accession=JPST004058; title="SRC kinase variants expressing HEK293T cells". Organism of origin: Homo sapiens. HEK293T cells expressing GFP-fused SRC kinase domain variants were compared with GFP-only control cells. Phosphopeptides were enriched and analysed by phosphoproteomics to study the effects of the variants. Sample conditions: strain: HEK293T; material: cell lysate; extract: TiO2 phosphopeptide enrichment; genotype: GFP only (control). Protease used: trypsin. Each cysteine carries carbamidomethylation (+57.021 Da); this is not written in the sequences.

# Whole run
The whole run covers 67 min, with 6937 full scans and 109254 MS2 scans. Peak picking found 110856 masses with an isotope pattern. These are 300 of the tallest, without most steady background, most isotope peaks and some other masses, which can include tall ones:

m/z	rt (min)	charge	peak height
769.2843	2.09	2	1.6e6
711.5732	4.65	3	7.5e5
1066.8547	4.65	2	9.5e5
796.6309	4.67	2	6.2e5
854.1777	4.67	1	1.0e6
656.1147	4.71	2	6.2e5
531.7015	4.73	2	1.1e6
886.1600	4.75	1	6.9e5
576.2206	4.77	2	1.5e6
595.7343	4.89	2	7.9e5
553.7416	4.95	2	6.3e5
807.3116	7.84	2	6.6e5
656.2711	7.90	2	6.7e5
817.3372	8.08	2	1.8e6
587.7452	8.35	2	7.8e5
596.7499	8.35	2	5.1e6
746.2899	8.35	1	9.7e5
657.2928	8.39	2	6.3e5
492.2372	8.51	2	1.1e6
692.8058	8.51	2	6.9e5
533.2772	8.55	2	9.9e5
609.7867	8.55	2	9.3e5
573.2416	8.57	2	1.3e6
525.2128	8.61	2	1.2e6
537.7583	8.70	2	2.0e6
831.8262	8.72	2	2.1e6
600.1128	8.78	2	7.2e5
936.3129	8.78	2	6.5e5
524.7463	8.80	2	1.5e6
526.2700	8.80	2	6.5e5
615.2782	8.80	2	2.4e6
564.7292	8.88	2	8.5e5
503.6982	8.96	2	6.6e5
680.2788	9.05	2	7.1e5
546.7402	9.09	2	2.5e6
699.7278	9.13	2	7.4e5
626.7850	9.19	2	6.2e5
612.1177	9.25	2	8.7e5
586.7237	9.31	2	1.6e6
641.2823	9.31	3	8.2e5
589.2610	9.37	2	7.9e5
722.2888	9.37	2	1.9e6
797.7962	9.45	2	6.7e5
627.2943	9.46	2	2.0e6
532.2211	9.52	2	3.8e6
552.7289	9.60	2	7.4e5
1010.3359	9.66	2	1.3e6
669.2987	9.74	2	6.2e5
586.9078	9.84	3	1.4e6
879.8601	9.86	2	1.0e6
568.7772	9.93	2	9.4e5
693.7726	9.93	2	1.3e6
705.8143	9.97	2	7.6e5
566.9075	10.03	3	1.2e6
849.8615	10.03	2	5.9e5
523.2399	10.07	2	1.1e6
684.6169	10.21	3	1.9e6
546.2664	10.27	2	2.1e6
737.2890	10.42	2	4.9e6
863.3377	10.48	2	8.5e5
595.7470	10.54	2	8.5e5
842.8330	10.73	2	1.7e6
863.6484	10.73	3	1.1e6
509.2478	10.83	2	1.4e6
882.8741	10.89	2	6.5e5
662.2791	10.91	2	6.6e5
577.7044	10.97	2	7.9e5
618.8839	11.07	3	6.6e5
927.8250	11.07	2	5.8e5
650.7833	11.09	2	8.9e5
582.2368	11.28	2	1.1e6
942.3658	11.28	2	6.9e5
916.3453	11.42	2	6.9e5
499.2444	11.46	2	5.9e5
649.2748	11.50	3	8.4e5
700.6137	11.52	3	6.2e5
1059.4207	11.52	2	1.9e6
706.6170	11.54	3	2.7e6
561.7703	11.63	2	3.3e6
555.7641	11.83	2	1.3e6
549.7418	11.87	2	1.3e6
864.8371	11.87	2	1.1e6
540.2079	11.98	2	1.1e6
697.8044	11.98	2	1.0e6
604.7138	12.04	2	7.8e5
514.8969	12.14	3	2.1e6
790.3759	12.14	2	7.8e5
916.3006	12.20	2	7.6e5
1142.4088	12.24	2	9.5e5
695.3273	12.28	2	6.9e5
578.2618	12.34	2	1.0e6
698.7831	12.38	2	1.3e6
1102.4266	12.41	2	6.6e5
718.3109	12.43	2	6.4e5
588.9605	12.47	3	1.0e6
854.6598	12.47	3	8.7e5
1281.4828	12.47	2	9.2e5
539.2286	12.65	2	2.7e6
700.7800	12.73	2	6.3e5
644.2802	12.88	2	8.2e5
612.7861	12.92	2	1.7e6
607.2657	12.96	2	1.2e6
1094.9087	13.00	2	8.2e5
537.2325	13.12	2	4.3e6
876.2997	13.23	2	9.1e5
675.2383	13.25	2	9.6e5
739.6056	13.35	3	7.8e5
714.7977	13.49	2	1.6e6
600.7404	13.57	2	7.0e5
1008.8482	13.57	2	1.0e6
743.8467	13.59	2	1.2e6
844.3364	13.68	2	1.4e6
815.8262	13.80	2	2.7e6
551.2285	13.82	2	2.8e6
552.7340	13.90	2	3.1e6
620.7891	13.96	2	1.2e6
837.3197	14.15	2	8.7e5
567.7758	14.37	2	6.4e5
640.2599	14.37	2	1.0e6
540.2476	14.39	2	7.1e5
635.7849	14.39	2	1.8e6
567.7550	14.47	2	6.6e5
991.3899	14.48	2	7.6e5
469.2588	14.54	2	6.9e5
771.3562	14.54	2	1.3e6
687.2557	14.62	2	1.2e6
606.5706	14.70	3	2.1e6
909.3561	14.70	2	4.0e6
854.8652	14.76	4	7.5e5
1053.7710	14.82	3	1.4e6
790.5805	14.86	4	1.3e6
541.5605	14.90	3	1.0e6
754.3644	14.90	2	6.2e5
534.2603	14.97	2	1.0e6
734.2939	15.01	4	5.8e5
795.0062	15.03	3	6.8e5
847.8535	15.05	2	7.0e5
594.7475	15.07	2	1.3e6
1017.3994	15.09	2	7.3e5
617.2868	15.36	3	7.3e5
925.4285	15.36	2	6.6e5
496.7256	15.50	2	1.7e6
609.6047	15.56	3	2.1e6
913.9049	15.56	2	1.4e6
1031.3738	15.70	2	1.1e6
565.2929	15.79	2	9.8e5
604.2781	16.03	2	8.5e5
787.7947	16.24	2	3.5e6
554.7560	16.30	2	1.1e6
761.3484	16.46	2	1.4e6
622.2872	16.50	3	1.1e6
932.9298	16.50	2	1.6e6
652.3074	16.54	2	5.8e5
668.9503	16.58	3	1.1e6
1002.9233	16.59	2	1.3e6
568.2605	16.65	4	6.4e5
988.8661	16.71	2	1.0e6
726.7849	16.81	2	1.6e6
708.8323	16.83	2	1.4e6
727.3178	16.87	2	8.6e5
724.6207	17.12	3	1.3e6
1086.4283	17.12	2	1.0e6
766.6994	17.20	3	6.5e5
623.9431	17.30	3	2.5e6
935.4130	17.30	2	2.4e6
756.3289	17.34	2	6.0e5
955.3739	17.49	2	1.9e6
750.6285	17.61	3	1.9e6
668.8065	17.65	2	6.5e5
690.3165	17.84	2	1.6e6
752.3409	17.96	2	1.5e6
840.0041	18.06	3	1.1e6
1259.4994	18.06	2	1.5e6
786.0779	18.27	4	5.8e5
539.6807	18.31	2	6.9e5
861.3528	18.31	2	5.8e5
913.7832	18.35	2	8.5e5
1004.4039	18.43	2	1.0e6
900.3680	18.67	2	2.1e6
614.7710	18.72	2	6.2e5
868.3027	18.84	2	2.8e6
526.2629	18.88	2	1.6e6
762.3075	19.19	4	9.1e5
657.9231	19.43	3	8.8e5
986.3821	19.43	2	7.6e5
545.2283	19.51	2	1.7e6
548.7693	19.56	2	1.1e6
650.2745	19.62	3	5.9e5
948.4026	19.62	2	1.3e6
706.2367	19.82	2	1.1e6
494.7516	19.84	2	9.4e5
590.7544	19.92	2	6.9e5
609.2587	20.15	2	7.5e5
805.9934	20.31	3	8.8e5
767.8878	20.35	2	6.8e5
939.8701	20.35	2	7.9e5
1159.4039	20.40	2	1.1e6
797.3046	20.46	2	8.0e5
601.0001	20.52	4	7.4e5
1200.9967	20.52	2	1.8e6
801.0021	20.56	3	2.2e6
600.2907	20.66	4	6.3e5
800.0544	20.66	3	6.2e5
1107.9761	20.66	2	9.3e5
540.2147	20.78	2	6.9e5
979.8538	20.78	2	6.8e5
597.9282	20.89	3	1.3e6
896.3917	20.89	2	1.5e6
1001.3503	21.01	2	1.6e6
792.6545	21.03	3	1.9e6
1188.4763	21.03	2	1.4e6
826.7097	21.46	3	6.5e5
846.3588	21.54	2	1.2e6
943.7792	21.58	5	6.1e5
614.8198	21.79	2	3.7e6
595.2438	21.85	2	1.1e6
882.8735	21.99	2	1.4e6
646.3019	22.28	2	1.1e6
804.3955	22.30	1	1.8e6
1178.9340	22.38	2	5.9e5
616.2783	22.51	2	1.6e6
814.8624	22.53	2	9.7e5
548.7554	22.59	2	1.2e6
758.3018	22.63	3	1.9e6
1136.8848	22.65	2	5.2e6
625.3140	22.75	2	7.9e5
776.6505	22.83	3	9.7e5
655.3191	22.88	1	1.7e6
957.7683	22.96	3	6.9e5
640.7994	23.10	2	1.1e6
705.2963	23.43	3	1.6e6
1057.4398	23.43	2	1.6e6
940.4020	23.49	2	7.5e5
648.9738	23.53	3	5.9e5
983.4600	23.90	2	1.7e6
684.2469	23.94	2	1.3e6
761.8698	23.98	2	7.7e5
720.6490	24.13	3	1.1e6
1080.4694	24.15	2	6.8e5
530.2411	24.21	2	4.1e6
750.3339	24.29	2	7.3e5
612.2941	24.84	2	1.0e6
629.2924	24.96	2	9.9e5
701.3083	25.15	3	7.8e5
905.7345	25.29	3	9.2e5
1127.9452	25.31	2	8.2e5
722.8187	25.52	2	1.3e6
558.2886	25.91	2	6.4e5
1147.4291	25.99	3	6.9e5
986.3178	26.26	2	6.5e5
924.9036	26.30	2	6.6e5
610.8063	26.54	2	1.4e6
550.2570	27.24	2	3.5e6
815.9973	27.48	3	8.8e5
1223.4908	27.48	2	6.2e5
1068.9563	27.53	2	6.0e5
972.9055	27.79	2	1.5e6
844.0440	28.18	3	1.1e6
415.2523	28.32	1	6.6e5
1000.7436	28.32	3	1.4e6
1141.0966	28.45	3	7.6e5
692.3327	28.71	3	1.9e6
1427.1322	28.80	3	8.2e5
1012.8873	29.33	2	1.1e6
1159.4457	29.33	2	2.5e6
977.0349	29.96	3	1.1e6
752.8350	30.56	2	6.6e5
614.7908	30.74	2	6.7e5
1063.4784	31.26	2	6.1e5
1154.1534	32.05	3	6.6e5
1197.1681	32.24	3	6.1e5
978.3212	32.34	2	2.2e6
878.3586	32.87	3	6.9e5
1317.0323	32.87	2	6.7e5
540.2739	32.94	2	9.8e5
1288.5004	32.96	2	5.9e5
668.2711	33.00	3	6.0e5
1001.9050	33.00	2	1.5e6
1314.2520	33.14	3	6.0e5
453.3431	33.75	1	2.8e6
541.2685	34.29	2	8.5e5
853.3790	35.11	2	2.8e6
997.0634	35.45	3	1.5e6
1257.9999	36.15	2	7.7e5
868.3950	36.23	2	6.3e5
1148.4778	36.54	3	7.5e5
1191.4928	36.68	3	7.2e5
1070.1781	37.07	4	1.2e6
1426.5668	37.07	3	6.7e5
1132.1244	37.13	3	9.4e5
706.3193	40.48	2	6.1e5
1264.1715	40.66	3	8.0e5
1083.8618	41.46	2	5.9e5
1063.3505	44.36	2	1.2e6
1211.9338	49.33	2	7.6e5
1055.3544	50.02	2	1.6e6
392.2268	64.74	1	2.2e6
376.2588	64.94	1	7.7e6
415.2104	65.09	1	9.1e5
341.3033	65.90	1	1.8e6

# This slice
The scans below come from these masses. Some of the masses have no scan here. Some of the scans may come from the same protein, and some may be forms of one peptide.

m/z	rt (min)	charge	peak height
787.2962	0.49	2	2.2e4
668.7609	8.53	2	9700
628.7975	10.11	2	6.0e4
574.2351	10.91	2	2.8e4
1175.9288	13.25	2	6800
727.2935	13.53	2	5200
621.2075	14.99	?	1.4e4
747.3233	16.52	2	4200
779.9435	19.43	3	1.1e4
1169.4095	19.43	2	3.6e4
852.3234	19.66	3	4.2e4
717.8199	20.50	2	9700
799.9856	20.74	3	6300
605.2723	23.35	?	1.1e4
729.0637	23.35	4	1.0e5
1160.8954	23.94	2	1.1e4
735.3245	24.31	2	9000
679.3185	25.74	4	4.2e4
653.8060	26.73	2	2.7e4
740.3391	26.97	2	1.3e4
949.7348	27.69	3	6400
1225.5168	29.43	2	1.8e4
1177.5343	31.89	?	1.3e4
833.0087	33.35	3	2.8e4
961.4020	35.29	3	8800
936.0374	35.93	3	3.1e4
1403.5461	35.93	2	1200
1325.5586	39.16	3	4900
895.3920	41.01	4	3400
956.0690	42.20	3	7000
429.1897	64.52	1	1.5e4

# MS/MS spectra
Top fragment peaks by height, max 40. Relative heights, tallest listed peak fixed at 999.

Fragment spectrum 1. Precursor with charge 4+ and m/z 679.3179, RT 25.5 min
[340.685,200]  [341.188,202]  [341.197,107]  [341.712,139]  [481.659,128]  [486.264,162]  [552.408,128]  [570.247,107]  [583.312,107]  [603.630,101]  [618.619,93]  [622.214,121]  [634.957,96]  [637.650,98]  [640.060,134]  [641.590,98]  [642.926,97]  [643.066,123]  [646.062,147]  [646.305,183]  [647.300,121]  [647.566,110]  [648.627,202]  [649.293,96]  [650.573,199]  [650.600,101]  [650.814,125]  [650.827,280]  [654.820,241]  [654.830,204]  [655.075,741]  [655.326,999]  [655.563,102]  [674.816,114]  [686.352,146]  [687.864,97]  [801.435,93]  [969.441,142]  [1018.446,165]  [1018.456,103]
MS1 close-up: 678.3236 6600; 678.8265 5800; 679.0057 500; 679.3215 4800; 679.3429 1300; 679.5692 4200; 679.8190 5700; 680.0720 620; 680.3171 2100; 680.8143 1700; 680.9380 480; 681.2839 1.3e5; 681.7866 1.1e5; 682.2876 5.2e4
Candidate: SS(ph)PKT(ph)PPRRPVPVADCEPPPVDR
Probability: 30%
Competing matches: S(ph)S(ph)PKTPPRRPVPVADCEPPPVDR 15%; S(ph)SPKT(ph)PPRRPVPVADCEPPPVDR 10%; something else 45%
Protein: GRB2-associated-binding protein 1 (GAB1, Q13480), if the peptide is right
Marked peaks (first sequence): 486.26 y4, 583.31 y5, 340.69 y6^2+, 969.44 y8, 654.82 prec-H3PO4^4+, 674.82 prec-H2O^4+

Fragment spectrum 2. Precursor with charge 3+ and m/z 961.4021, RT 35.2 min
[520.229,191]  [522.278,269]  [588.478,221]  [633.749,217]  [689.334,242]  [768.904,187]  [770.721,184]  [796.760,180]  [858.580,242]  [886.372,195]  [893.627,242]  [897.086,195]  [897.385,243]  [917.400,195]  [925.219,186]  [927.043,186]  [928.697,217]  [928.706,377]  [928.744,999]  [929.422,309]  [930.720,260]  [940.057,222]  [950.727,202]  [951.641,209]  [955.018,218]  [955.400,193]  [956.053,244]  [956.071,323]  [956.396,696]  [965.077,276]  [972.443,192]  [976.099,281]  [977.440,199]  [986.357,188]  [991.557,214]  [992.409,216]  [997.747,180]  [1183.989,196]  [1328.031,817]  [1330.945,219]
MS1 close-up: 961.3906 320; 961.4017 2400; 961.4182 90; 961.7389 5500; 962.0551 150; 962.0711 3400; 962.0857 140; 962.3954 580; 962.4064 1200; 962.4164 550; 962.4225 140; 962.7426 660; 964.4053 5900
Candidate: VQSGM(ox)GLILQGYES(ph)GS(ph)EEEGEIHEK
Probability: 35%
Competing matches: VQSGM(ox)GLILQGY(ph)ESGS(ph)EEEGEIHEK 10%; VQSGM(ox)GLILQGY(ph)ES(ph)GSEEEGEIHEK 5%; something else 50%
Protein: Serine/threonine-protein kinase PRP4 homolog (PRP4K, Q13523), if the peptide is right
Marked peaks (first sequence): 633.75 y10^2+, 1328.03 y23^2+, 689.33 b7, 928.74 prec-H3PO4^3+, 955.40 prec-H2O^3+

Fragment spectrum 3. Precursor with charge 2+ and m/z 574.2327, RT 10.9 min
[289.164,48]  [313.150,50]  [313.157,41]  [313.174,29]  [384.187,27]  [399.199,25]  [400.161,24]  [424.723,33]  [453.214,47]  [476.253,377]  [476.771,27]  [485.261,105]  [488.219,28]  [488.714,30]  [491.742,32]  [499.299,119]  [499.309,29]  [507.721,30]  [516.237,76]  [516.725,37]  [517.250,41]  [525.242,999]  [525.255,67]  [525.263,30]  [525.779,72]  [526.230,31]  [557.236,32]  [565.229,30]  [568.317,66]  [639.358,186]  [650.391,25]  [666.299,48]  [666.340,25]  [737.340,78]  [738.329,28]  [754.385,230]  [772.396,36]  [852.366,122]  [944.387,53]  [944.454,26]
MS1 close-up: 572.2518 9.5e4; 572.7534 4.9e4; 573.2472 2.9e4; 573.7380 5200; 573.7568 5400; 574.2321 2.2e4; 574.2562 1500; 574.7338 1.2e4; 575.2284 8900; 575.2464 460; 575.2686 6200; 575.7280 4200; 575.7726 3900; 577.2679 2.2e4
Candidate: S(ph)KDAS(ph)PINR
Probability: 99%
Protein: Serine/threonine-protein kinase PRP4 homolog (PRP4K, Q13523)
Marked peaks: 289.16 y2, 499.30 y4, 666.30 y5, 737.34 y6, 852.37 y7, 568.32 y5-H3PO4, 639.36 y6-H3PO4, 754.39 y7-H3PO4, 313.15 b3-H3PO4, 384.19 b4-H3PO4, 525.24 prec-H3PO4^2+, 565.23 prec-H2O^2+

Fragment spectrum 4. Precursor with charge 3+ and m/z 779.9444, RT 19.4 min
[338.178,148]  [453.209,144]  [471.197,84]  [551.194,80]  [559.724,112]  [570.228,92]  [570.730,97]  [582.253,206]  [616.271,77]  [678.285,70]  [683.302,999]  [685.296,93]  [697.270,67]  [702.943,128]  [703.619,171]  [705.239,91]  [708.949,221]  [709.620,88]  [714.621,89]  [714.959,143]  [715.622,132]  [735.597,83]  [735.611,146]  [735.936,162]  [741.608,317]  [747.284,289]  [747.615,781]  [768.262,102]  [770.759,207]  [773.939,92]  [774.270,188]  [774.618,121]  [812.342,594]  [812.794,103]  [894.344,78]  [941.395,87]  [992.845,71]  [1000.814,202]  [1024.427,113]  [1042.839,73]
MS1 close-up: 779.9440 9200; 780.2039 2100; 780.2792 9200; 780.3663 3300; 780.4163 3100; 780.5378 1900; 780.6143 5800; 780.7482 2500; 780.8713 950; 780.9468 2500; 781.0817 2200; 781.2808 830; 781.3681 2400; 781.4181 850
Candidate: QKFNDS(ph)EGDDT(ph)EETEDYR
Probability: 99%
Protein: Bcl-2-associated transcription factor 1 (BCLAF1, Q9NYF8)
Marked peaks: 338.18 y2, 453.21 y3, 582.25 y4, 683.30 y5, 812.34 y6, 941.40 y7, 471.20 y7^2+, 705.24 y11^2+, 551.19 b9^2+, 1000.81 b16^2+, 1024.43 y8-H3PO4, 570.23 y9-H3PO4^2+, 616.27 b5-NH3, 559.72 b10-H3PO4^2+, 747.28 prec-H3PO4^3+, 773.94 prec-H2O^3+, 774.27 prec-NH3^3+, 570.73 y9-H3PO4^2+ isotope

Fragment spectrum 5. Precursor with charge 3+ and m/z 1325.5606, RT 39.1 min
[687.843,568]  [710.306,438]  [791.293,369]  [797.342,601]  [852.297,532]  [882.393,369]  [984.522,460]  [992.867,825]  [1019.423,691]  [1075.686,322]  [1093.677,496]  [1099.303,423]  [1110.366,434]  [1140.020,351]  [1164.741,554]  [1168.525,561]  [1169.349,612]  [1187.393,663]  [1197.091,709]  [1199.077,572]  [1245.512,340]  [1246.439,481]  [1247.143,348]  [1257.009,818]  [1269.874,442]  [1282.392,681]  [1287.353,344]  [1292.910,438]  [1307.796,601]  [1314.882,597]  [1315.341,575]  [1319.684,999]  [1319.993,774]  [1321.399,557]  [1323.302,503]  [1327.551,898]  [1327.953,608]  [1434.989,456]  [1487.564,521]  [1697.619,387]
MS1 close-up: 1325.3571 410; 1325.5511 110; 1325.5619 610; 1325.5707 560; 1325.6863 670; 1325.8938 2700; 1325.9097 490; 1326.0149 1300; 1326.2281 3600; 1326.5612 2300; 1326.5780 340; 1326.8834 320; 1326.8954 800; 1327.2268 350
Candidate: DAESVECPDADS(ph)LNIPDVDEEGYSIKPETNQNDTK
Probability: 50%
Competing matches: DAES(ph)VECPDADSLNIPDVDEEGYSIKPETNQNDTK 5%; something else 45%
Protein: F-BAR domain only protein 2 (FCHO2, Q0JRZ9), if the peptide is right
Marked peaks (first sequence): 687.84 y12^2+, 1140.02 y20^2+, 791.29 b7, 1292.91 prec-H3PO4^3+

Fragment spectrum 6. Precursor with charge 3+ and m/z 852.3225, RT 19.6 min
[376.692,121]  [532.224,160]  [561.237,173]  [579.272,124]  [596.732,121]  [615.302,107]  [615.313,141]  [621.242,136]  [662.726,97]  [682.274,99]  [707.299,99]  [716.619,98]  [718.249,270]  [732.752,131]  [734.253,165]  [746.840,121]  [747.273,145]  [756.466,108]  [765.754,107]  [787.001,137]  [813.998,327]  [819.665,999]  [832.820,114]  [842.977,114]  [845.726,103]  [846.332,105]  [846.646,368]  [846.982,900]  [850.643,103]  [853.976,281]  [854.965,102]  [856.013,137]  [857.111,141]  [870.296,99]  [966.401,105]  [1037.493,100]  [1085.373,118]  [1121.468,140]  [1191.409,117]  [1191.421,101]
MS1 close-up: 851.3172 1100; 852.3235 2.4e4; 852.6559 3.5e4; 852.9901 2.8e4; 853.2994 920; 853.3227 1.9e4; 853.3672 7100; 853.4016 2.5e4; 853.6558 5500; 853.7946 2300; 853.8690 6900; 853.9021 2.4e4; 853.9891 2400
Candidate: RTEARS(ph)S(ph)DEENGPPSS(ph)PDLDR
Probability: 25%
Competing matches: RT(ph)EARSS(ph)DEENGPPSS(ph)PDLDR 10%; RT(ph)EARS(ph)SDEENGPPSS(ph)PDLDR 5%; something else 60%
Protein: Proline-rich AKT1 substrate 1 (AKT1S1, Q96B36), if the peptide is right
Marked peaks (first sequence): 615.31 y5, 966.40 y8, 532.22 y9^2+, 682.27 y12^2+, 718.25 b11^2+, 1191.41 y20-NH3^2+, 819.67 prec-H3PO4^3+, 846.33 prec-H2O^3+, 846.65 prec-NH3^3+, 846.98 prec-NH3^3+ isotope

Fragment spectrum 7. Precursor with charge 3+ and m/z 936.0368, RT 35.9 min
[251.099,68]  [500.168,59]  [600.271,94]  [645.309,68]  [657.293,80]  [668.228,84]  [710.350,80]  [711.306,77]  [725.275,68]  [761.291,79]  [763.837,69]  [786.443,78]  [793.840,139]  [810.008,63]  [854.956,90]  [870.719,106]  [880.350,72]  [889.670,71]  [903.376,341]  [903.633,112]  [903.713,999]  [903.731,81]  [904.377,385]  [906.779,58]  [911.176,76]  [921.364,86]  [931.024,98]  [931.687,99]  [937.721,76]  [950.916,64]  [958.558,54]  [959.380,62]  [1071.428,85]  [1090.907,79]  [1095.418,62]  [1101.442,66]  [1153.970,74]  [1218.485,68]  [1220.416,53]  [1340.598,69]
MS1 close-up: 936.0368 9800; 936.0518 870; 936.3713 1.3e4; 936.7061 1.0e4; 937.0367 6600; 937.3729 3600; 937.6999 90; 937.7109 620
Candidate: GRAEGEWEDQEALDYFS(ph)DKES(ph)GK
Probability: 85%
Competing matches: GRAEGEWEDQEALDY(ph)FSDKES(ph)GK 5%
Protein: Bcl-2-associated transcription factor 1 (BCLAF1, Q9NYF8)
Marked peaks (first sequence): 500.17 y4, 1220.42 y9, 668.23 y10^2+, 600.27 b6, 793.84 b14^2+, 1153.97 b19^2+, 1218.49 b20^2+, 645.31 y6-H3PO4, 725.28 y6-H2O, 959.38 y8-H3PO4, 711.31 y12-H3PO4^2+, 1095.42 y17-NH3^2+, 903.38 prec-H3PO4^3+, 903.71 prec-H3PO4^3+ isotope

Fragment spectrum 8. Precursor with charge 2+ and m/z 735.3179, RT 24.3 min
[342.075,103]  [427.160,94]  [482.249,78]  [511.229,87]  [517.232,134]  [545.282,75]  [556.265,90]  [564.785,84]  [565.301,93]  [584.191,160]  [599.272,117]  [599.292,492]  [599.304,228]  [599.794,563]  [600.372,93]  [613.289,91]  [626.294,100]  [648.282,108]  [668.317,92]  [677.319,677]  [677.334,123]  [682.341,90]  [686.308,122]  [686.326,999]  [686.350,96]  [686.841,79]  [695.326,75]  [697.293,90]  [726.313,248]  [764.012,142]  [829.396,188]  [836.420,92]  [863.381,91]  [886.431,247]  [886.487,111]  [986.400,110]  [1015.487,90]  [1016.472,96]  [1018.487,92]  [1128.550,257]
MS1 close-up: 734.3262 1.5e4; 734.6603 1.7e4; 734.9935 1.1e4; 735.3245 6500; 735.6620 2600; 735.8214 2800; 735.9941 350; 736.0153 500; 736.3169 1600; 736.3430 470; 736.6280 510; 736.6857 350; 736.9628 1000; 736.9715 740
Candidate: SSS(ph)LEGFHNHFK
Probability: 98%
Protein: GRB2-associated-binding protein 1 (GAB1, Q13480)
Marked peaks: 545.28 y4, 682.34 y5, 829.40 y6, 886.43 y7, 1015.49 y8, 1128.55 y9, 564.79 y9^2+, 648.28 y10^2+, 342.08 b3, 584.19 b5, 556.27 y9-NH3^2+, 599.29 y10-H3PO4^2+, 686.33 prec-H3PO4^2+, 726.31 prec-H2O^2+, 599.79 y10-H3PO4^2+ isotope

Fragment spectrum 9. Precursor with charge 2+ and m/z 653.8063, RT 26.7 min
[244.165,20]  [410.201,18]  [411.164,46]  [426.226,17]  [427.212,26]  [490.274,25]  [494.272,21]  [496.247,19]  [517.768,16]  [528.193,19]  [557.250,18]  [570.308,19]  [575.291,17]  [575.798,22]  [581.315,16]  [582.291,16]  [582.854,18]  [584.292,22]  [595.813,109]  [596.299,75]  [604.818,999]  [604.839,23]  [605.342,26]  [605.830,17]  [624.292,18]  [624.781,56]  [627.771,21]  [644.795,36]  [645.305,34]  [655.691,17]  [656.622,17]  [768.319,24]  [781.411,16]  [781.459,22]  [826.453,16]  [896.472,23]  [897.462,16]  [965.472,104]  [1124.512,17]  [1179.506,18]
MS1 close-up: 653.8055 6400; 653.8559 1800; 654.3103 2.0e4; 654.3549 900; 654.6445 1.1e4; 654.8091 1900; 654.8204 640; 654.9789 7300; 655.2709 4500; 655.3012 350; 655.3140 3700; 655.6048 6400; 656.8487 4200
Candidate: ADPEKAVQGS(ph)PK
Probability: 60%
Competing matches: something else 40%
Protein: Homeobox protein ARX (ARX, Q96QS3), if the peptide is right
Marked peaks: 244.17 y2, 411.16 y3, 965.47 b10-H3PO4, 604.82 prec-H3PO4^2+, 644.80 prec-H2O^2+, 645.31 prec-NH3^2+

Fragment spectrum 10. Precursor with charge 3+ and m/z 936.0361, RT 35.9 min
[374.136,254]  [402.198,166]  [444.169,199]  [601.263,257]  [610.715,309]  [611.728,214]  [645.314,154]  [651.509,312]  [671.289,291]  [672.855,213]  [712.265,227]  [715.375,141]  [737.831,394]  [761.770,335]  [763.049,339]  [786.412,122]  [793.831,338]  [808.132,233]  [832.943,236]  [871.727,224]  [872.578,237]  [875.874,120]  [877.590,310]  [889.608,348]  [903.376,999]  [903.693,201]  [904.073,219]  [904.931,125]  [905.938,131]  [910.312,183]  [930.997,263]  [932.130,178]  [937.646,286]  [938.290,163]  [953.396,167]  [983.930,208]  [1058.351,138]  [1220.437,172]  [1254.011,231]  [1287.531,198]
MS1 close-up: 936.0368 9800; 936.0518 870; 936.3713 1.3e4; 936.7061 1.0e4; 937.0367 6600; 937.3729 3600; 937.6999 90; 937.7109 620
Candidate: GRAEGEWEDQEALDYFS(ph)DKES(ph)GK
Probability: 45%
Competing matches: GRAEGEWEDQEALDY(ph)FSDKES(ph)GK 10%; GRAEGEWEDQEALDY(ph)FS(ph)DKESGK 5%; something else 40%
Protein: Bcl-2-associated transcription factor 1 (BCLAF1, Q9NYF8), if the peptide is right
Marked peaks (first sequence): 910.31 y7, 1220.44 y9, 610.72 y9^2+, 1287.53 b11, 793.83 b14^2+, 402.20 y4-H3PO4, 645.31 y6-H3PO4, 903.38 prec-H3PO4^3+

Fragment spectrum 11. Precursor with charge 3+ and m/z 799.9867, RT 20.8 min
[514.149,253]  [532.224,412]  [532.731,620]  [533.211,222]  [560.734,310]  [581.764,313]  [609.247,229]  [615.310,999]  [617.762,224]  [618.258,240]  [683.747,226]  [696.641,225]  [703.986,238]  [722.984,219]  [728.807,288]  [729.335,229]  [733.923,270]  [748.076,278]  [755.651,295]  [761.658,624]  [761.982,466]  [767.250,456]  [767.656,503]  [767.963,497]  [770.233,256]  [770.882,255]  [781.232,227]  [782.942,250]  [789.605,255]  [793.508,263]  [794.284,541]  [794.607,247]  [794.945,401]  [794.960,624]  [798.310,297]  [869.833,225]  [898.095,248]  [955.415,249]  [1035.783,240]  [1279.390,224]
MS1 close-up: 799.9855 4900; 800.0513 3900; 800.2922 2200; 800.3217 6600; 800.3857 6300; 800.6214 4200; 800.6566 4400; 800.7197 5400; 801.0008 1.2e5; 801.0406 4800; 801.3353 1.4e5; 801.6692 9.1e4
Candidate: CTDRQNS(ph)PVTS(ph)PGSS(ph)PLAQR
Probability: 30%
Competing matches: CTDRQNS(ph)PVTSPGS(ph)S(ph)PLAQR 10%; CTDRQNS(ph)PVTS(ph)PGS(ph)SPLAQR 5%; something else 55%
Protein: E3 ubiquitin-protein ligase CBL-B (CBLB, Q13191), if the peptide is right
Marked peaks (first sequence): 728.81 y13^2+, 533.21 b4, 581.76 y11-H3PO4^2+

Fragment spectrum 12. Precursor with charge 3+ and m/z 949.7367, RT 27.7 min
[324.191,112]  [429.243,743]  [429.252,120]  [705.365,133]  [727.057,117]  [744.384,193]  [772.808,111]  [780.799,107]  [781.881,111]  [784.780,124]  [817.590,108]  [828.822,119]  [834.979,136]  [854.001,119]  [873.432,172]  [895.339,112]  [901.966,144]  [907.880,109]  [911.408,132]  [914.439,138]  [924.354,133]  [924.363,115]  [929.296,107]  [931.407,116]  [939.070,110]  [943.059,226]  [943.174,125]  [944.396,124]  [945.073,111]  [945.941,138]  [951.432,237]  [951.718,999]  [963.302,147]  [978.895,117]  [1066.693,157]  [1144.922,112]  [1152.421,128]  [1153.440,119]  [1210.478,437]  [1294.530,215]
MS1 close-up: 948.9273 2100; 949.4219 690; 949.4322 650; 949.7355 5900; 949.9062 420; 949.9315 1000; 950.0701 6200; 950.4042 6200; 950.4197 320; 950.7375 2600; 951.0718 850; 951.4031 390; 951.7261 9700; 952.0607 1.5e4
Candidate: FLADEDREPGSSASS(ph)DTEEDSLPANK
Probability: 20%
Competing matches: FLADEDREPGSSAS(ph)SDTEEDSLPANK 15%; FLADEDREPGSS(ph)ASSDTEEDSLPANK 10%; FLADEDREPGS(ph)SASSDTEEDSLPANK 10%; something else 45%
Protein: Mesoderm induction early response protein 2 (MIER2, Q8N344), if the peptide is right
Marked peaks (first sequence): 429.24 y4, 744.38 y7, 873.43 y8, 1153.44 b21^2+, 978.90 b18-H2O^2+, 1144.92 b21-NH3^2+

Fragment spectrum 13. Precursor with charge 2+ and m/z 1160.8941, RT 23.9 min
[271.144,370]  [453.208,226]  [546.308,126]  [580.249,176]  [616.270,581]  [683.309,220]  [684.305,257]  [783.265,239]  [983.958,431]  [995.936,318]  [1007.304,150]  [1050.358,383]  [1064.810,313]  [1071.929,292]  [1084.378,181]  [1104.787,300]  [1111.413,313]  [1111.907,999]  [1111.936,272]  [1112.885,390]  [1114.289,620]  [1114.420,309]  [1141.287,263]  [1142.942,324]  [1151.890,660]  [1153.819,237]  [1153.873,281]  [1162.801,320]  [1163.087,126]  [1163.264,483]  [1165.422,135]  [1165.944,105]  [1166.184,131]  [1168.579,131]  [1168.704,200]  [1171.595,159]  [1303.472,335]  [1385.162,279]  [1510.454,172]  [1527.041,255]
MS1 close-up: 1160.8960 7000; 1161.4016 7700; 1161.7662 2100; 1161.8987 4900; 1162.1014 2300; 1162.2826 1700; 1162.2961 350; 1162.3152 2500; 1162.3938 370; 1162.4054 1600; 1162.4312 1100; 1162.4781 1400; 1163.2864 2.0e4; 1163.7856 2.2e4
Candidate: (pyro)-QKFNDS(ph)EGDDT(ph)EETEDYR
Probability: 75%
Competing matches: (pyro)-QKFNDS(ph)EGDDTEET(ph)EDYR 10%; something else 15%
Protein: Bcl-2-associated transcription factor 1 (BCLAF1, Q9NYF8)
Marked peaks (first sequence): 453.21 y3, 683.31 y5, 616.27 b5, 783.27 b6, 1084.38 b9, 1111.91 prec-H3PO4^2+, 1151.89 prec-H2O^2+

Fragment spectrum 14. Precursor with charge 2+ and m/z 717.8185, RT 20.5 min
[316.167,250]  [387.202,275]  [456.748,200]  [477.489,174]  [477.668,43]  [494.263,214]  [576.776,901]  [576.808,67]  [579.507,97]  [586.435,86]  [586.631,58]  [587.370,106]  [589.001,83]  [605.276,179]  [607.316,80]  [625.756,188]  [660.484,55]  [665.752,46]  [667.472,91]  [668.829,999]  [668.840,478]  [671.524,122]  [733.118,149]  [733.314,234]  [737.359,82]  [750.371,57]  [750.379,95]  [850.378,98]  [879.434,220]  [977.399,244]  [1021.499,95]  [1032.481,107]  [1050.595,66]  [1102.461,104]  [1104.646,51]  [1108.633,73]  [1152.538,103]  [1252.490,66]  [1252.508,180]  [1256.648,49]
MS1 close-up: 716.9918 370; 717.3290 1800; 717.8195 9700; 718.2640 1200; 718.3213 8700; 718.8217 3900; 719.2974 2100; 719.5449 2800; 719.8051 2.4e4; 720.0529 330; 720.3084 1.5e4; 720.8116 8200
Candidate: ALMAAEDKYS(ph)QK
Probability: 98%
Protein: a variant or close relative of Isoform 2 of Tropomyosin alpha-3 chain (TPM3, P06753-2)
Marked peaks: 733.31 y5, 977.40 y7, 625.76 y10^2+, 316.17 b3, 387.20 b4, 750.38 y6-H3PO4, 879.43 y7-H3PO4, 1021.50 y9-H3PO4, 1102.46 y9-NH3, 1152.54 y10-H3PO4, 576.78 y10-H3PO4^2+, 668.83 prec-H3PO4^2+

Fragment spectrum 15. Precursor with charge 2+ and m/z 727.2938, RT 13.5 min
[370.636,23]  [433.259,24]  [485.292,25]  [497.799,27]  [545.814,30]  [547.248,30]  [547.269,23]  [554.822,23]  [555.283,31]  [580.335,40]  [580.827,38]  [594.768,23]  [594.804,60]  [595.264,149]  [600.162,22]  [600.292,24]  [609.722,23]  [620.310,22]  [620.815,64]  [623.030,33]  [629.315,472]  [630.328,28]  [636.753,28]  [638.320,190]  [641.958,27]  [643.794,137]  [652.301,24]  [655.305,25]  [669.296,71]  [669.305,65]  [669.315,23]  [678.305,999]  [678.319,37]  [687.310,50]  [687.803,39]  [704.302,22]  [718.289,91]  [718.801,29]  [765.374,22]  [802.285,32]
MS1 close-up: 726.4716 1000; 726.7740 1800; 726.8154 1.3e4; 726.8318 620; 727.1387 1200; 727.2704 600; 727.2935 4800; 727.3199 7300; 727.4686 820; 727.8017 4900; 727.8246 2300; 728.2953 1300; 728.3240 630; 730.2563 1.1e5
Candidate: S(ph)PS(ph)RTLS(ph)PGRR
Probability: 70%
Competing matches: S(ph)PSRT(ph)LS(ph)PGRR 30%
Protein: Serine/threonine-protein kinase PRP4 homolog (PRP4K, Q13523)
Marked peaks (first sequence): 485.29 y4, 765.37 y6, 595.26 y9^2+, 643.79 y10^2+, 802.29 b6, 594.80 y10-H3PO4^2+, 704.30 b6-H3PO4, 678.31 prec-H3PO4^2+, 718.29 prec-H2O^2+

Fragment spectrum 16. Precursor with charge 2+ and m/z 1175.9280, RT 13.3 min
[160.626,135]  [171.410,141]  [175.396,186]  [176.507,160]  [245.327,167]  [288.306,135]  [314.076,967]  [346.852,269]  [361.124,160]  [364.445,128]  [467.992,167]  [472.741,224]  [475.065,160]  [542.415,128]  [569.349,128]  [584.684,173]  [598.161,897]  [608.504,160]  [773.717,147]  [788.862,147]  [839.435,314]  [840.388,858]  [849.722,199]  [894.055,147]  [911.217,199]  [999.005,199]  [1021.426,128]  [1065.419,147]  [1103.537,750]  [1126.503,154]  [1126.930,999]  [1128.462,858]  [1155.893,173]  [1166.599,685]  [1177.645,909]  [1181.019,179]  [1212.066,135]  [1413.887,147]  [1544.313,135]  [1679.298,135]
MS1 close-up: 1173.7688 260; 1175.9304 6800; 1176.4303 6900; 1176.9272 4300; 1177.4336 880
Candidate: not identified

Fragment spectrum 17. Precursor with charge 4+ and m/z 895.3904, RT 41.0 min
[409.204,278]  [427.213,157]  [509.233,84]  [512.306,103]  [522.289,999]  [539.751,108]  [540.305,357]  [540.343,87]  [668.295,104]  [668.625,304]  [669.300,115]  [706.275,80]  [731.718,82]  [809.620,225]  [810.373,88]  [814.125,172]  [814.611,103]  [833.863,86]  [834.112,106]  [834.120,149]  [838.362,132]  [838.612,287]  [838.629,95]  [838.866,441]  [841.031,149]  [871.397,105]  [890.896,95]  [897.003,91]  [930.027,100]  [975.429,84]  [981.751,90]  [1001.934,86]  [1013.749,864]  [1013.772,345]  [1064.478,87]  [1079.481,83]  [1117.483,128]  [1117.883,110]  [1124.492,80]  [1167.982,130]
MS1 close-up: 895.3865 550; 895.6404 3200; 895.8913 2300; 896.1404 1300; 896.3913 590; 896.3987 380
Candidate: DLPTIPGVTS(ph)PSSDEPPMEASQSHLRNS(ph)PEDK
Probability: 30%
Competing matches: DLPTIPGVTSPS(ph)SDEPPMEASQSHLRNS(ph)PEDK 5%; something else 65%
Protein: Eukaryotic translation initiation factor 4E-binding protein 1 (EIF4EBP1, Q13541), if the peptide is right
Marked peaks (first sequence): 1001.93 y17^2+, 668.30 y17^3+, 1013.75 y27^3+, 1117.48 y30^3+, 838.36 y30^4+, 427.21 b4, 540.31 b5, 975.43 b27^3+, 409.20 b4-H2O, 522.29 b5-H2O, 512.31 a5, 890.90 prec-H2O^4+, 838.61 y30^4+ isotope, 838.87 y30^4+ 2nd isotope

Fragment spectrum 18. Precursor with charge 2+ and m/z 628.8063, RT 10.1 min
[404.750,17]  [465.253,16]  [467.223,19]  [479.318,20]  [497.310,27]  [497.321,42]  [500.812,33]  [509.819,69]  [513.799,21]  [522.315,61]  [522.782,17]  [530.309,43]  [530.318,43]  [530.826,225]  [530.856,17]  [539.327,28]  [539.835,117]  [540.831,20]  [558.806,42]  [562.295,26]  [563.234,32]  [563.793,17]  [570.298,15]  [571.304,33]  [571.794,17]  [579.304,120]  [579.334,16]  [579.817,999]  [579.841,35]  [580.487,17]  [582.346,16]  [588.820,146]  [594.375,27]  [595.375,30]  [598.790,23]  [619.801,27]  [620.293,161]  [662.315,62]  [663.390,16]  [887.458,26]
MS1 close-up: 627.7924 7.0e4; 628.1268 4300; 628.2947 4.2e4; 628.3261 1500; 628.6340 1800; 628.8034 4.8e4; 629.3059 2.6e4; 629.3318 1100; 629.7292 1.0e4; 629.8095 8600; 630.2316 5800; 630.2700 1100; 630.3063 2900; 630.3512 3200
Candidate: RRS(ph)LS(ph)PKPR
Probability: 90%
Protein: Serine/threonine-protein kinase PRP4 homolog (PRP4K, Q13523)
Marked peaks: 497.32 y4, 662.32 b5-H3PO4, 887.46 b7-H3PO4, 579.82 prec-H3PO4^2+, 619.80 prec-H2O^2+, 620.29 prec-NH3^2+

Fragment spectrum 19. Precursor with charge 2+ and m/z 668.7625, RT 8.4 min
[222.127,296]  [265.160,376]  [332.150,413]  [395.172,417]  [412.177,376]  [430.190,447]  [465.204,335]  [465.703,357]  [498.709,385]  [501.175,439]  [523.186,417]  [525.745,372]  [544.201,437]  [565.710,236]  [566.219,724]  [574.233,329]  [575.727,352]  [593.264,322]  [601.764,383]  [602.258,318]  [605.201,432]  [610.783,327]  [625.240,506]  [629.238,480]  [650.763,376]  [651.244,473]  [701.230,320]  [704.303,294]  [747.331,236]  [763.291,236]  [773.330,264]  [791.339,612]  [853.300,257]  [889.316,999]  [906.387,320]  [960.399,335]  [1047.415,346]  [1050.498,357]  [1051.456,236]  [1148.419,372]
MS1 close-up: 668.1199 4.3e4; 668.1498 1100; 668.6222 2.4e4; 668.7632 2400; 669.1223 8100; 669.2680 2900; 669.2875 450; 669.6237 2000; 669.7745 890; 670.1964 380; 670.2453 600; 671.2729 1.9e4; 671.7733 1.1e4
Candidate: STTSASTS(ph)EEEK
Probability: 80%
Competing matches: STTSAST(ph)SEEEK 10%
Protein: NF-kappa-B-activating protein (NKAP, Q8N5F7)
Marked peaks (first sequence): 701.23 y5, 889.32 y7, 1148.42 y10, 625.24 y11^2+, 704.30 y6-H3PO4, 791.34 y7-H3PO4, 565.71 y10-H2O^2+, 566.22 y10-NH3^2+, 430.19 b5-H2O

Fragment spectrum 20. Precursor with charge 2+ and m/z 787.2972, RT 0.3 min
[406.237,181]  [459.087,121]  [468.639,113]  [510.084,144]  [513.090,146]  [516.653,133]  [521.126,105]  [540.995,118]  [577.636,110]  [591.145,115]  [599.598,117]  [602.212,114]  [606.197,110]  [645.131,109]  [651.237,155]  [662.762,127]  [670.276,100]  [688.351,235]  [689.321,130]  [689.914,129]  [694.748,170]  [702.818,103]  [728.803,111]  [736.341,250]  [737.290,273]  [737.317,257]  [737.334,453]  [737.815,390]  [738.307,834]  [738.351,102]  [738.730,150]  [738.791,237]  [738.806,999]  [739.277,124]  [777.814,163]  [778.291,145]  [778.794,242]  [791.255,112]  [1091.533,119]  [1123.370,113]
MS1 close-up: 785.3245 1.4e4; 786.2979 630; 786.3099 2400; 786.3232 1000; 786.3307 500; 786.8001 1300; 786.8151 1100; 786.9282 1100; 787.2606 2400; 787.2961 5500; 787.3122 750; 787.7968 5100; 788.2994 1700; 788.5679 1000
Candidate: S(ph)QNHSRS(ph)PSEER
Probability: 20%
Competing matches: S(ph)QNHSRSPS(ph)EER 10%; SQNHSRS(ph)PS(ph)EER 10%; SQNHS(ph)RS(ph)PSEER 10%; something else 50%
Protein: Nuclear speckle splicing regulatory protein 1 (NSRP1, Q9H0G5), if the peptide is right
Marked peaks (first sequence): 1123.37 b9-H2O, 651.24 b11-H3PO4^2+, 738.31 prec-H3PO4^2+, 778.29 prec-H2O^2+, 778.79 prec-NH3^2+

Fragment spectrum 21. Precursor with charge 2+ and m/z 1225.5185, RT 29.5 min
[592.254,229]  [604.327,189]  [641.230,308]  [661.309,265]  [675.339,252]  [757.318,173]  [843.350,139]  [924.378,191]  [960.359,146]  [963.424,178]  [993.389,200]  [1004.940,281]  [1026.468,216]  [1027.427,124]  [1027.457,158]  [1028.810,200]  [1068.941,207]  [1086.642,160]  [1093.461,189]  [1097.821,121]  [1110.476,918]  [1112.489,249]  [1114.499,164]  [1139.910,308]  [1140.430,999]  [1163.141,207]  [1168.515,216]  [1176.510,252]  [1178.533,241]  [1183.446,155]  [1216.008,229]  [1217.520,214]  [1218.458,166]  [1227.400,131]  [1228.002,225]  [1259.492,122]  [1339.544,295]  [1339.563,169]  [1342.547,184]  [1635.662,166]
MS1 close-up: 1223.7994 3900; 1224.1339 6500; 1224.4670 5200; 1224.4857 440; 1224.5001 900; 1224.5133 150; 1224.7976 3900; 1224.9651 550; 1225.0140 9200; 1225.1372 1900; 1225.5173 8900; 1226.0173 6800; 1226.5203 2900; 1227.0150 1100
Candidate: YLAEDSNMSVPSEPSS(ph)PQSSTR with an M+1 precursor
Probability: 35%
Competing matches: YLAEDSNMSVPSEPS(ph)SPQSSTR with an M+1 precursor 15%; YLAEDSNMSVPS(ph)EPSSPQSSTR with an M+1 precursor 10%; something else 40%
Protein: Serine/threonine-protein kinase PRP4 homolog (PRP4K, Q13523), if the peptide is right
Marked peaks (first sequence): 675.34 y6, 1339.54 y12, 592.25 b5, 924.38 b8, 1110.48 b10, 993.39 b9-H2O, 1093.46 b10-NH3, 1216.01 prec-H2O^2+

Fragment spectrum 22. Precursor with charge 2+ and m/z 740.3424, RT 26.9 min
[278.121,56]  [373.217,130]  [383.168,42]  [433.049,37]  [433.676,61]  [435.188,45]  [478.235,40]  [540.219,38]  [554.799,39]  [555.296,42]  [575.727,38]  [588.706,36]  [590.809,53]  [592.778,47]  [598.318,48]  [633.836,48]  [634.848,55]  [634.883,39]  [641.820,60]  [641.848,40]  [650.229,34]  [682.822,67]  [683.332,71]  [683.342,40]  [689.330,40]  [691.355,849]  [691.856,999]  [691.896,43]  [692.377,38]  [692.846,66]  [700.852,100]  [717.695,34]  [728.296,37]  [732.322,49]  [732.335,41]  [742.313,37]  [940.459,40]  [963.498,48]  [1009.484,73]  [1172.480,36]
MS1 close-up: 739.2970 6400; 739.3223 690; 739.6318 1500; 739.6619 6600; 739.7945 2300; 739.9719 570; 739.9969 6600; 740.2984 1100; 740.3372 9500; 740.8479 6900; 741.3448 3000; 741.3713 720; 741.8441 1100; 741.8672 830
Candidate: DASPINRWS(ph)PTR
Probability: 90%
Protein: Serine/threonine-protein kinase PRP4 homolog (PRP4K, Q13523)
Marked peaks: 373.22 y3, 540.22 y4, 682.82 y11^2+, 940.46 b8, 554.80 y9-H3PO4^2+, 598.32 y10-H3PO4^2+, 633.84 y11-H3PO4^2+, 1009.48 b9-H3PO4, 691.36 prec-H3PO4^2+, 555.30 y9-H3PO4^2+ isotope, 691.86 prec-H3PO4^2+ isotope

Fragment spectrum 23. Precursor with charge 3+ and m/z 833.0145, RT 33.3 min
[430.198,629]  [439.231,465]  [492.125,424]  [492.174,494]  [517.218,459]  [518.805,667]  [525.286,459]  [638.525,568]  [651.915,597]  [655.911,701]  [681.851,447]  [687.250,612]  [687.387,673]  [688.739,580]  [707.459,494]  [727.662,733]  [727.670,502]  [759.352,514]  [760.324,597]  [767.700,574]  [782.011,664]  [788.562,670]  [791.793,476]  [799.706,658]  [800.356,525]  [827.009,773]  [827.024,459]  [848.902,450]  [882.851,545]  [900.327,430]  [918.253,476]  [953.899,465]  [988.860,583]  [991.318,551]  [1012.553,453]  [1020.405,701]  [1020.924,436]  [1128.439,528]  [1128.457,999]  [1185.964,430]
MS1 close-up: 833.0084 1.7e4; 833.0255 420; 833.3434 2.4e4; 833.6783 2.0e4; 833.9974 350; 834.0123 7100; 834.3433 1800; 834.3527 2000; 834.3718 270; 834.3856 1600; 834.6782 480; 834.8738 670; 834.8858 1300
Candidate: GPSSEGPEEEDGEGFSFKYS(ph)PGK
Probability: 30%
Competing matches: GPSSEGPEEEDGEGFSFKY(ph)SPGK 20%; GPSSEGPEEEDGEGFS(ph)FKYSPGK 10%; something else 40%
Protein: Matrix-remodeling-associated protein 7 (MXRA7, P84157), if the peptide is right
Marked peaks (first sequence): 759.35 y6, 1020.41 y18^2+, 1128.46 y20^2+, 800.36 prec-H3PO4^3+, 827.01 prec-H2O^3+

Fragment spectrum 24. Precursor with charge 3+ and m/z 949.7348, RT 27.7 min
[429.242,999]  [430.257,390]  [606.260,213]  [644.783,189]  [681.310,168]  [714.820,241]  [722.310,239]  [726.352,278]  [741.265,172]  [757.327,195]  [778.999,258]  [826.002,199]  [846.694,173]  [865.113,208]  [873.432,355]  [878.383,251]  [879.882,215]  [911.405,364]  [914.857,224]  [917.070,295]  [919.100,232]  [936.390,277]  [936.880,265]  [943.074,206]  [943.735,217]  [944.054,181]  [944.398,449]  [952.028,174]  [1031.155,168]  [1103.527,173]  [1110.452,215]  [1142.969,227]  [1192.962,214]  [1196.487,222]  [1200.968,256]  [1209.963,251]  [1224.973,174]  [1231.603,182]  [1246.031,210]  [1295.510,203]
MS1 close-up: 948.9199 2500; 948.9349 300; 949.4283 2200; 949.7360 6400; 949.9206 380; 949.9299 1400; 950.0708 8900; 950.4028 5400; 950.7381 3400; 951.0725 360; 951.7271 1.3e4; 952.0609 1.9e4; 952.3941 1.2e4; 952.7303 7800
Candidate: FLADEDREPGSSAS(ph)SDTEEDSLPANK
Probability: 20%
Competing matches: FLADEDREPGSSASS(ph)DTEEDSLPANK 15%; FLADEDREPGSS(ph)ASSDTEEDSLPANK 10%; FLADEDREPGS(ph)SASSDTEEDSLPANK 10%; something else 45%
Protein: Mesoderm induction early response protein 2 (MIER2, Q8N344), if the peptide is right
Marked peaks (first sequence): 429.24 y4, 873.43 y8, 1103.53 y10, 936.39 y18^2+, 1200.97 y22^2+, 1209.96 b22^2+, 644.78 y12-NH3^2+, 914.86 b17-NH3^2+, 917.07 prec-H3PO4^3+, 943.74 prec-H2O^3+, 944.05 prec-NH3^3+

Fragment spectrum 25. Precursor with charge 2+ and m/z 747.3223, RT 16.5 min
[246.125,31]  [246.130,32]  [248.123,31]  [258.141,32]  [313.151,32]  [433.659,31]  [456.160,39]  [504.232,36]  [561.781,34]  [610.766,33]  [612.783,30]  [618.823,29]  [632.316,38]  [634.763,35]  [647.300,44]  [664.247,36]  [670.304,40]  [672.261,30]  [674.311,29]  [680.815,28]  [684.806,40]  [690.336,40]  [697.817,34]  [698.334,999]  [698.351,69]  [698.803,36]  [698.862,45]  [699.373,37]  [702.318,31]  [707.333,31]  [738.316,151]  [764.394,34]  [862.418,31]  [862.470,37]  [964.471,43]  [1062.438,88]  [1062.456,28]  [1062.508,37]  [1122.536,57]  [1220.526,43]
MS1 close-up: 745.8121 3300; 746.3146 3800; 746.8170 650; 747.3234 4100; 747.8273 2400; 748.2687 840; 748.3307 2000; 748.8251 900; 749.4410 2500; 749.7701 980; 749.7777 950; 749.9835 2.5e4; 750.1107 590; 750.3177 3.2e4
Candidate: CLSAAEEKYS(ph)QK
Probability: 90%
Protein: Isoform 2 of Tropomyosin alpha-3 chain (TPM3, P06753-2) (or a close relative)
Marked peaks: 1062.46 y8, 1220.53 y10, 610.77 y10^2+, 258.14 y2-NH3, 764.39 y6-H3PO4, 964.47 y8-H3PO4, 1122.54 y10-H3PO4, 561.78 y10-H3PO4^2+, 246.13 a2, 698.33 prec-H3PO4^2+, 738.32 prec-H2O^2+

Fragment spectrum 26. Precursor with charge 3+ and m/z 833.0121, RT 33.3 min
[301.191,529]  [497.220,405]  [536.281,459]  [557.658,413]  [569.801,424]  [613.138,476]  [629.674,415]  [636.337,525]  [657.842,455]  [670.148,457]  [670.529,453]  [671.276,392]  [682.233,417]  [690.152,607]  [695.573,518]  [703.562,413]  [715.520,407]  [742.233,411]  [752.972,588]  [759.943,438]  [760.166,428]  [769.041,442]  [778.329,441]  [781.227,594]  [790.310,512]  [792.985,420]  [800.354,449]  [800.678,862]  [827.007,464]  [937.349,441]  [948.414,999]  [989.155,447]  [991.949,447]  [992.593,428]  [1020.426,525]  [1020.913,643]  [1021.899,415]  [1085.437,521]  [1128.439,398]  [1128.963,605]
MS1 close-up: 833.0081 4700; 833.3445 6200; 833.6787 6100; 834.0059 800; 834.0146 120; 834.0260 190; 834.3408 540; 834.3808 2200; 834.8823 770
Candidate: GPSSEGPEEEDGEGFSFKYS(ph)PGK
Probability: 25%
Competing matches: GPSSEGPEEEDGEGFS(ph)FKYSPGK 25%; GPSSEGPEEEDGEGFSFKY(ph)SPGK 10%; something else 40%
Protein: Matrix-remodeling-associated protein 7 (MXRA7, P84157), if the peptide is right
Marked peaks (first sequence): 301.19 y3, 497.22 y8^2+, 1020.43 y18^2+, 1128.44 y20^2+, 800.35 prec-H3PO4^3+, 827.01 prec-H2O^3+

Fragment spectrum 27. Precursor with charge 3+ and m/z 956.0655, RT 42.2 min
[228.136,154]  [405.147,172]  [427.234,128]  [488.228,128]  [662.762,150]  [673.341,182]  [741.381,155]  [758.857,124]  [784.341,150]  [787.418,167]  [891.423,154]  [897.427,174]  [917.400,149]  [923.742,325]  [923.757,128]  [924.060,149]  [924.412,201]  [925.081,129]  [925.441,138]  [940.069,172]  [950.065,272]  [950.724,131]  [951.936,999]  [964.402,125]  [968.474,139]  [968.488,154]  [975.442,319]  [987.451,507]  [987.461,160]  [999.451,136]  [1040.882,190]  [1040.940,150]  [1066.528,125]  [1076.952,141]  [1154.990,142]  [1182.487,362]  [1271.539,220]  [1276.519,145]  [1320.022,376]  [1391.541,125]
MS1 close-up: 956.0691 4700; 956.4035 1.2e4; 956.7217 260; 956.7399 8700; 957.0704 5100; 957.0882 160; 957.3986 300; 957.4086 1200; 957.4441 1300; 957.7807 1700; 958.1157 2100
Candidate: VQSGMGLILQGYES(ph)GS(ph)EEEGEIHEK
Probability: 35%
Competing matches: VQSGMGLILQGY(ph)ESGS(ph)EEEGEIHEK 15%; VQSGMGLILQGY(ph)ES(ph)GSEEEGEIHEK 10%; something else 40%
Protein: Serine/threonine-protein kinase PRP4 homolog (PRP4K, Q13523), if the peptide is right
Marked peaks (first sequence): 1040.88 y17^2+, 1182.49 y20^2+, 1276.52 y22^2+, 1320.02 y23^2+, 228.14 b2, 673.34 b7, 950.07 prec-H2O^3+

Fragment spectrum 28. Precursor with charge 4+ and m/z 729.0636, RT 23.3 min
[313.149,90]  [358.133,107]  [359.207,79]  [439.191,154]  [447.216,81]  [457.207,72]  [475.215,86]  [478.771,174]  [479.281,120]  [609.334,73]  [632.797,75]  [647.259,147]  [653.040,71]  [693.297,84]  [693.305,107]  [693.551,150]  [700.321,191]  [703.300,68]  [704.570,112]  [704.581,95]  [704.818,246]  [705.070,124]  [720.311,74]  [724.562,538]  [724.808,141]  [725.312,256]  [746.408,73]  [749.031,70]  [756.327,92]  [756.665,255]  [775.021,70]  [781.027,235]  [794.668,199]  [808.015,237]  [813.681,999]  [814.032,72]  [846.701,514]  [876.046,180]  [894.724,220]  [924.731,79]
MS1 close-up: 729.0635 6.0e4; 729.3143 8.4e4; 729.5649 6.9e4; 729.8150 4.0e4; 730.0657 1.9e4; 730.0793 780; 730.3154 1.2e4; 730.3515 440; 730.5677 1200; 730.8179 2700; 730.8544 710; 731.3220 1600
Candidate: SGSGSVGN(deam)GSSRYSPS(ph)QNS(ph)PIHHIPSR
Probability: 25%
Competing matches: SGSGSVGNGSSRYSPS(ph)QN(deam)S(ph)PIHHIPSR 10%; SGSGSVGNGSSRYS(ph)PSQNS(ph)PIHHIPSR with an M+1 precursor 10%; something else 55%
Protein: Bcl-2-associated transcription factor 1 (BCLAF1, Q9NYF8), if the peptide is right
Marked peaks (first sequence): 359.21 y3, 746.41 y6, 478.77 y8^2+, 756.33 y19^3+, 794.67 y20^3+, 813.68 y21^3+, 846.70 y22^3+, 894.72 y24^3+, 475.22 b6, 647.26 b8, 358.13 b5-H2O, 457.21 b6-H2O, 447.22 a6, 704.57 prec-H3PO4^4+, 724.56 prec-H2O^4+, 724.81 prec-NH3^4+, 704.82 prec-H3PO4^4+ isotope, 705.07 prec-H3PO4^4+ 2nd isotope

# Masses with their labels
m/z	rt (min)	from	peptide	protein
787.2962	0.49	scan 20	S(ph)QNHSRS(ph)PSEER (only a guess)	NSRP1, if the peptide is right
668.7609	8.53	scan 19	STTSASTS(ph)EEEK (site uncertain)	NKAP
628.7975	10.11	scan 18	RRS(ph)LS(ph)PKPR	PRP4K
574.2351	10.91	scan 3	S(ph)KDAS(ph)PINR	PRP4K
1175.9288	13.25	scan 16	not assigned	-
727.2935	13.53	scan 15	S(ph)PS(ph)RTLS(ph)PGRR (site uncertain)	PRP4K
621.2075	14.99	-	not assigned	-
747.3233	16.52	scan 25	CLSAAEEKYS(ph)QK	TPM3 (or a close relative)
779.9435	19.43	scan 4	QKFNDS(ph)EGDDT(ph)EETEDYR	BCLAF1
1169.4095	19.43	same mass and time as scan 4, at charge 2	QKFNDS(ph)EGDDT(ph)EETEDYR	BCLAF1
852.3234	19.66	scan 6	RTEARS(ph)S(ph)DEENGPPSS(ph)PDLDR (only a guess)	AKT1S1, if the peptide is right
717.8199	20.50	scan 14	ALMAAEDKYS(ph)QK	a variant or close relative of TPM3
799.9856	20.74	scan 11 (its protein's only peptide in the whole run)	CTDRQNS(ph)PVTS(ph)PGSS(ph)PLAQR (only a guess)	CBLB, if the peptide is right (rests on one peptide)
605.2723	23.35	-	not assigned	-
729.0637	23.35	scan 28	SGSGSVGN(deam)GSSRYSPS(ph)QNS(ph)PIHHIPSR (only a guess)	BCLAF1, if the peptide is right
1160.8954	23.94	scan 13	(pyro)-QKFNDS(ph)EGDDT(ph)EETEDYR (site uncertain)	BCLAF1
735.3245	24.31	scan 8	SSS(ph)LEGFHNHFK	GAB1
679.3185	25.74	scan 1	SS(ph)PKT(ph)PPRRPVPVADCEPPPVDR (only a guess)	GAB1, if the peptide is right
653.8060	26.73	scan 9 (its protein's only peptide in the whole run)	ADPEKAVQGS(ph)PK (uncertain)	ARX, if the peptide is right (rests on one peptide)
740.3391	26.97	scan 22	DASPINRWS(ph)PTR	PRP4K
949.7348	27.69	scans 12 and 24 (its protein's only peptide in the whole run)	FLADEDREPGSSAS(ph)SDTEEDSLPANK (only a guess)	MIER2, if the peptide is right (rests on one peptide)
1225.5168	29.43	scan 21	YLAEDSNMSVPSEPSS(ph)PQSSTR with an M+1 precursor (only a guess)	PRP4K, if the peptide is right
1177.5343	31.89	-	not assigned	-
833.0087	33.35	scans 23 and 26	GPSSEGPEEEDGEGFSFKYS(ph)PGK (only a guess)	MXRA7, if the peptide is right
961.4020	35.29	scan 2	VQSGM(ox)GLILQGYES(ph)GS(ph)EEEGEIHEK (only a guess)	PRP4K, if the peptide is right
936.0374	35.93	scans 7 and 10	GRAEGEWEDQEALDYFS(ph)DKES(ph)GK (site uncertain)	BCLAF1
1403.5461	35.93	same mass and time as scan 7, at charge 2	GRAEGEWEDQEALDYFS(ph)DKES(ph)GK (site uncertain)	BCLAF1
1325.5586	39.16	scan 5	DAESVECPDADS(ph)LNIPDVDEEGYSIKPETNQNDTK (uncertain)	FCHO2, if the peptide is right
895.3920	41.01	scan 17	DLPTIPGVTS(ph)PSSDEPPMEASQSHLRNS(ph)PEDK (only a guess)	EIF4EBP1, if the peptide is right
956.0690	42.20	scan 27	VQSGMGLILQGYES(ph)GS(ph)EEEGEIHEK (only a guess)	PRP4K, if the peptide is right
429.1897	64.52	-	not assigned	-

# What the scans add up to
- Scans 3, 15, 18 and 22: 4 peptides of Serine/threonine-protein kinase PRP4 homolog (PRP4K, Q13523). These scans cover residues 352-360, 381-391 and 427-440 of its 1007 residues. Scans 2, 21 and 27 may belong here too.
- Scans 4, 7 and 13: 2 peptides of Bcl-2-associated transcription factor 1 (BCLAF1, Q9NYF8). These scans cover residues 369-409 of its 920 residues. Scans 10 and 28 may belong here too.
- Scans 14 and 25: 2 peptides of Isoform 2 of Tropomyosin alpha-3 chain (TPM3, P06753-2) or of its close relatives.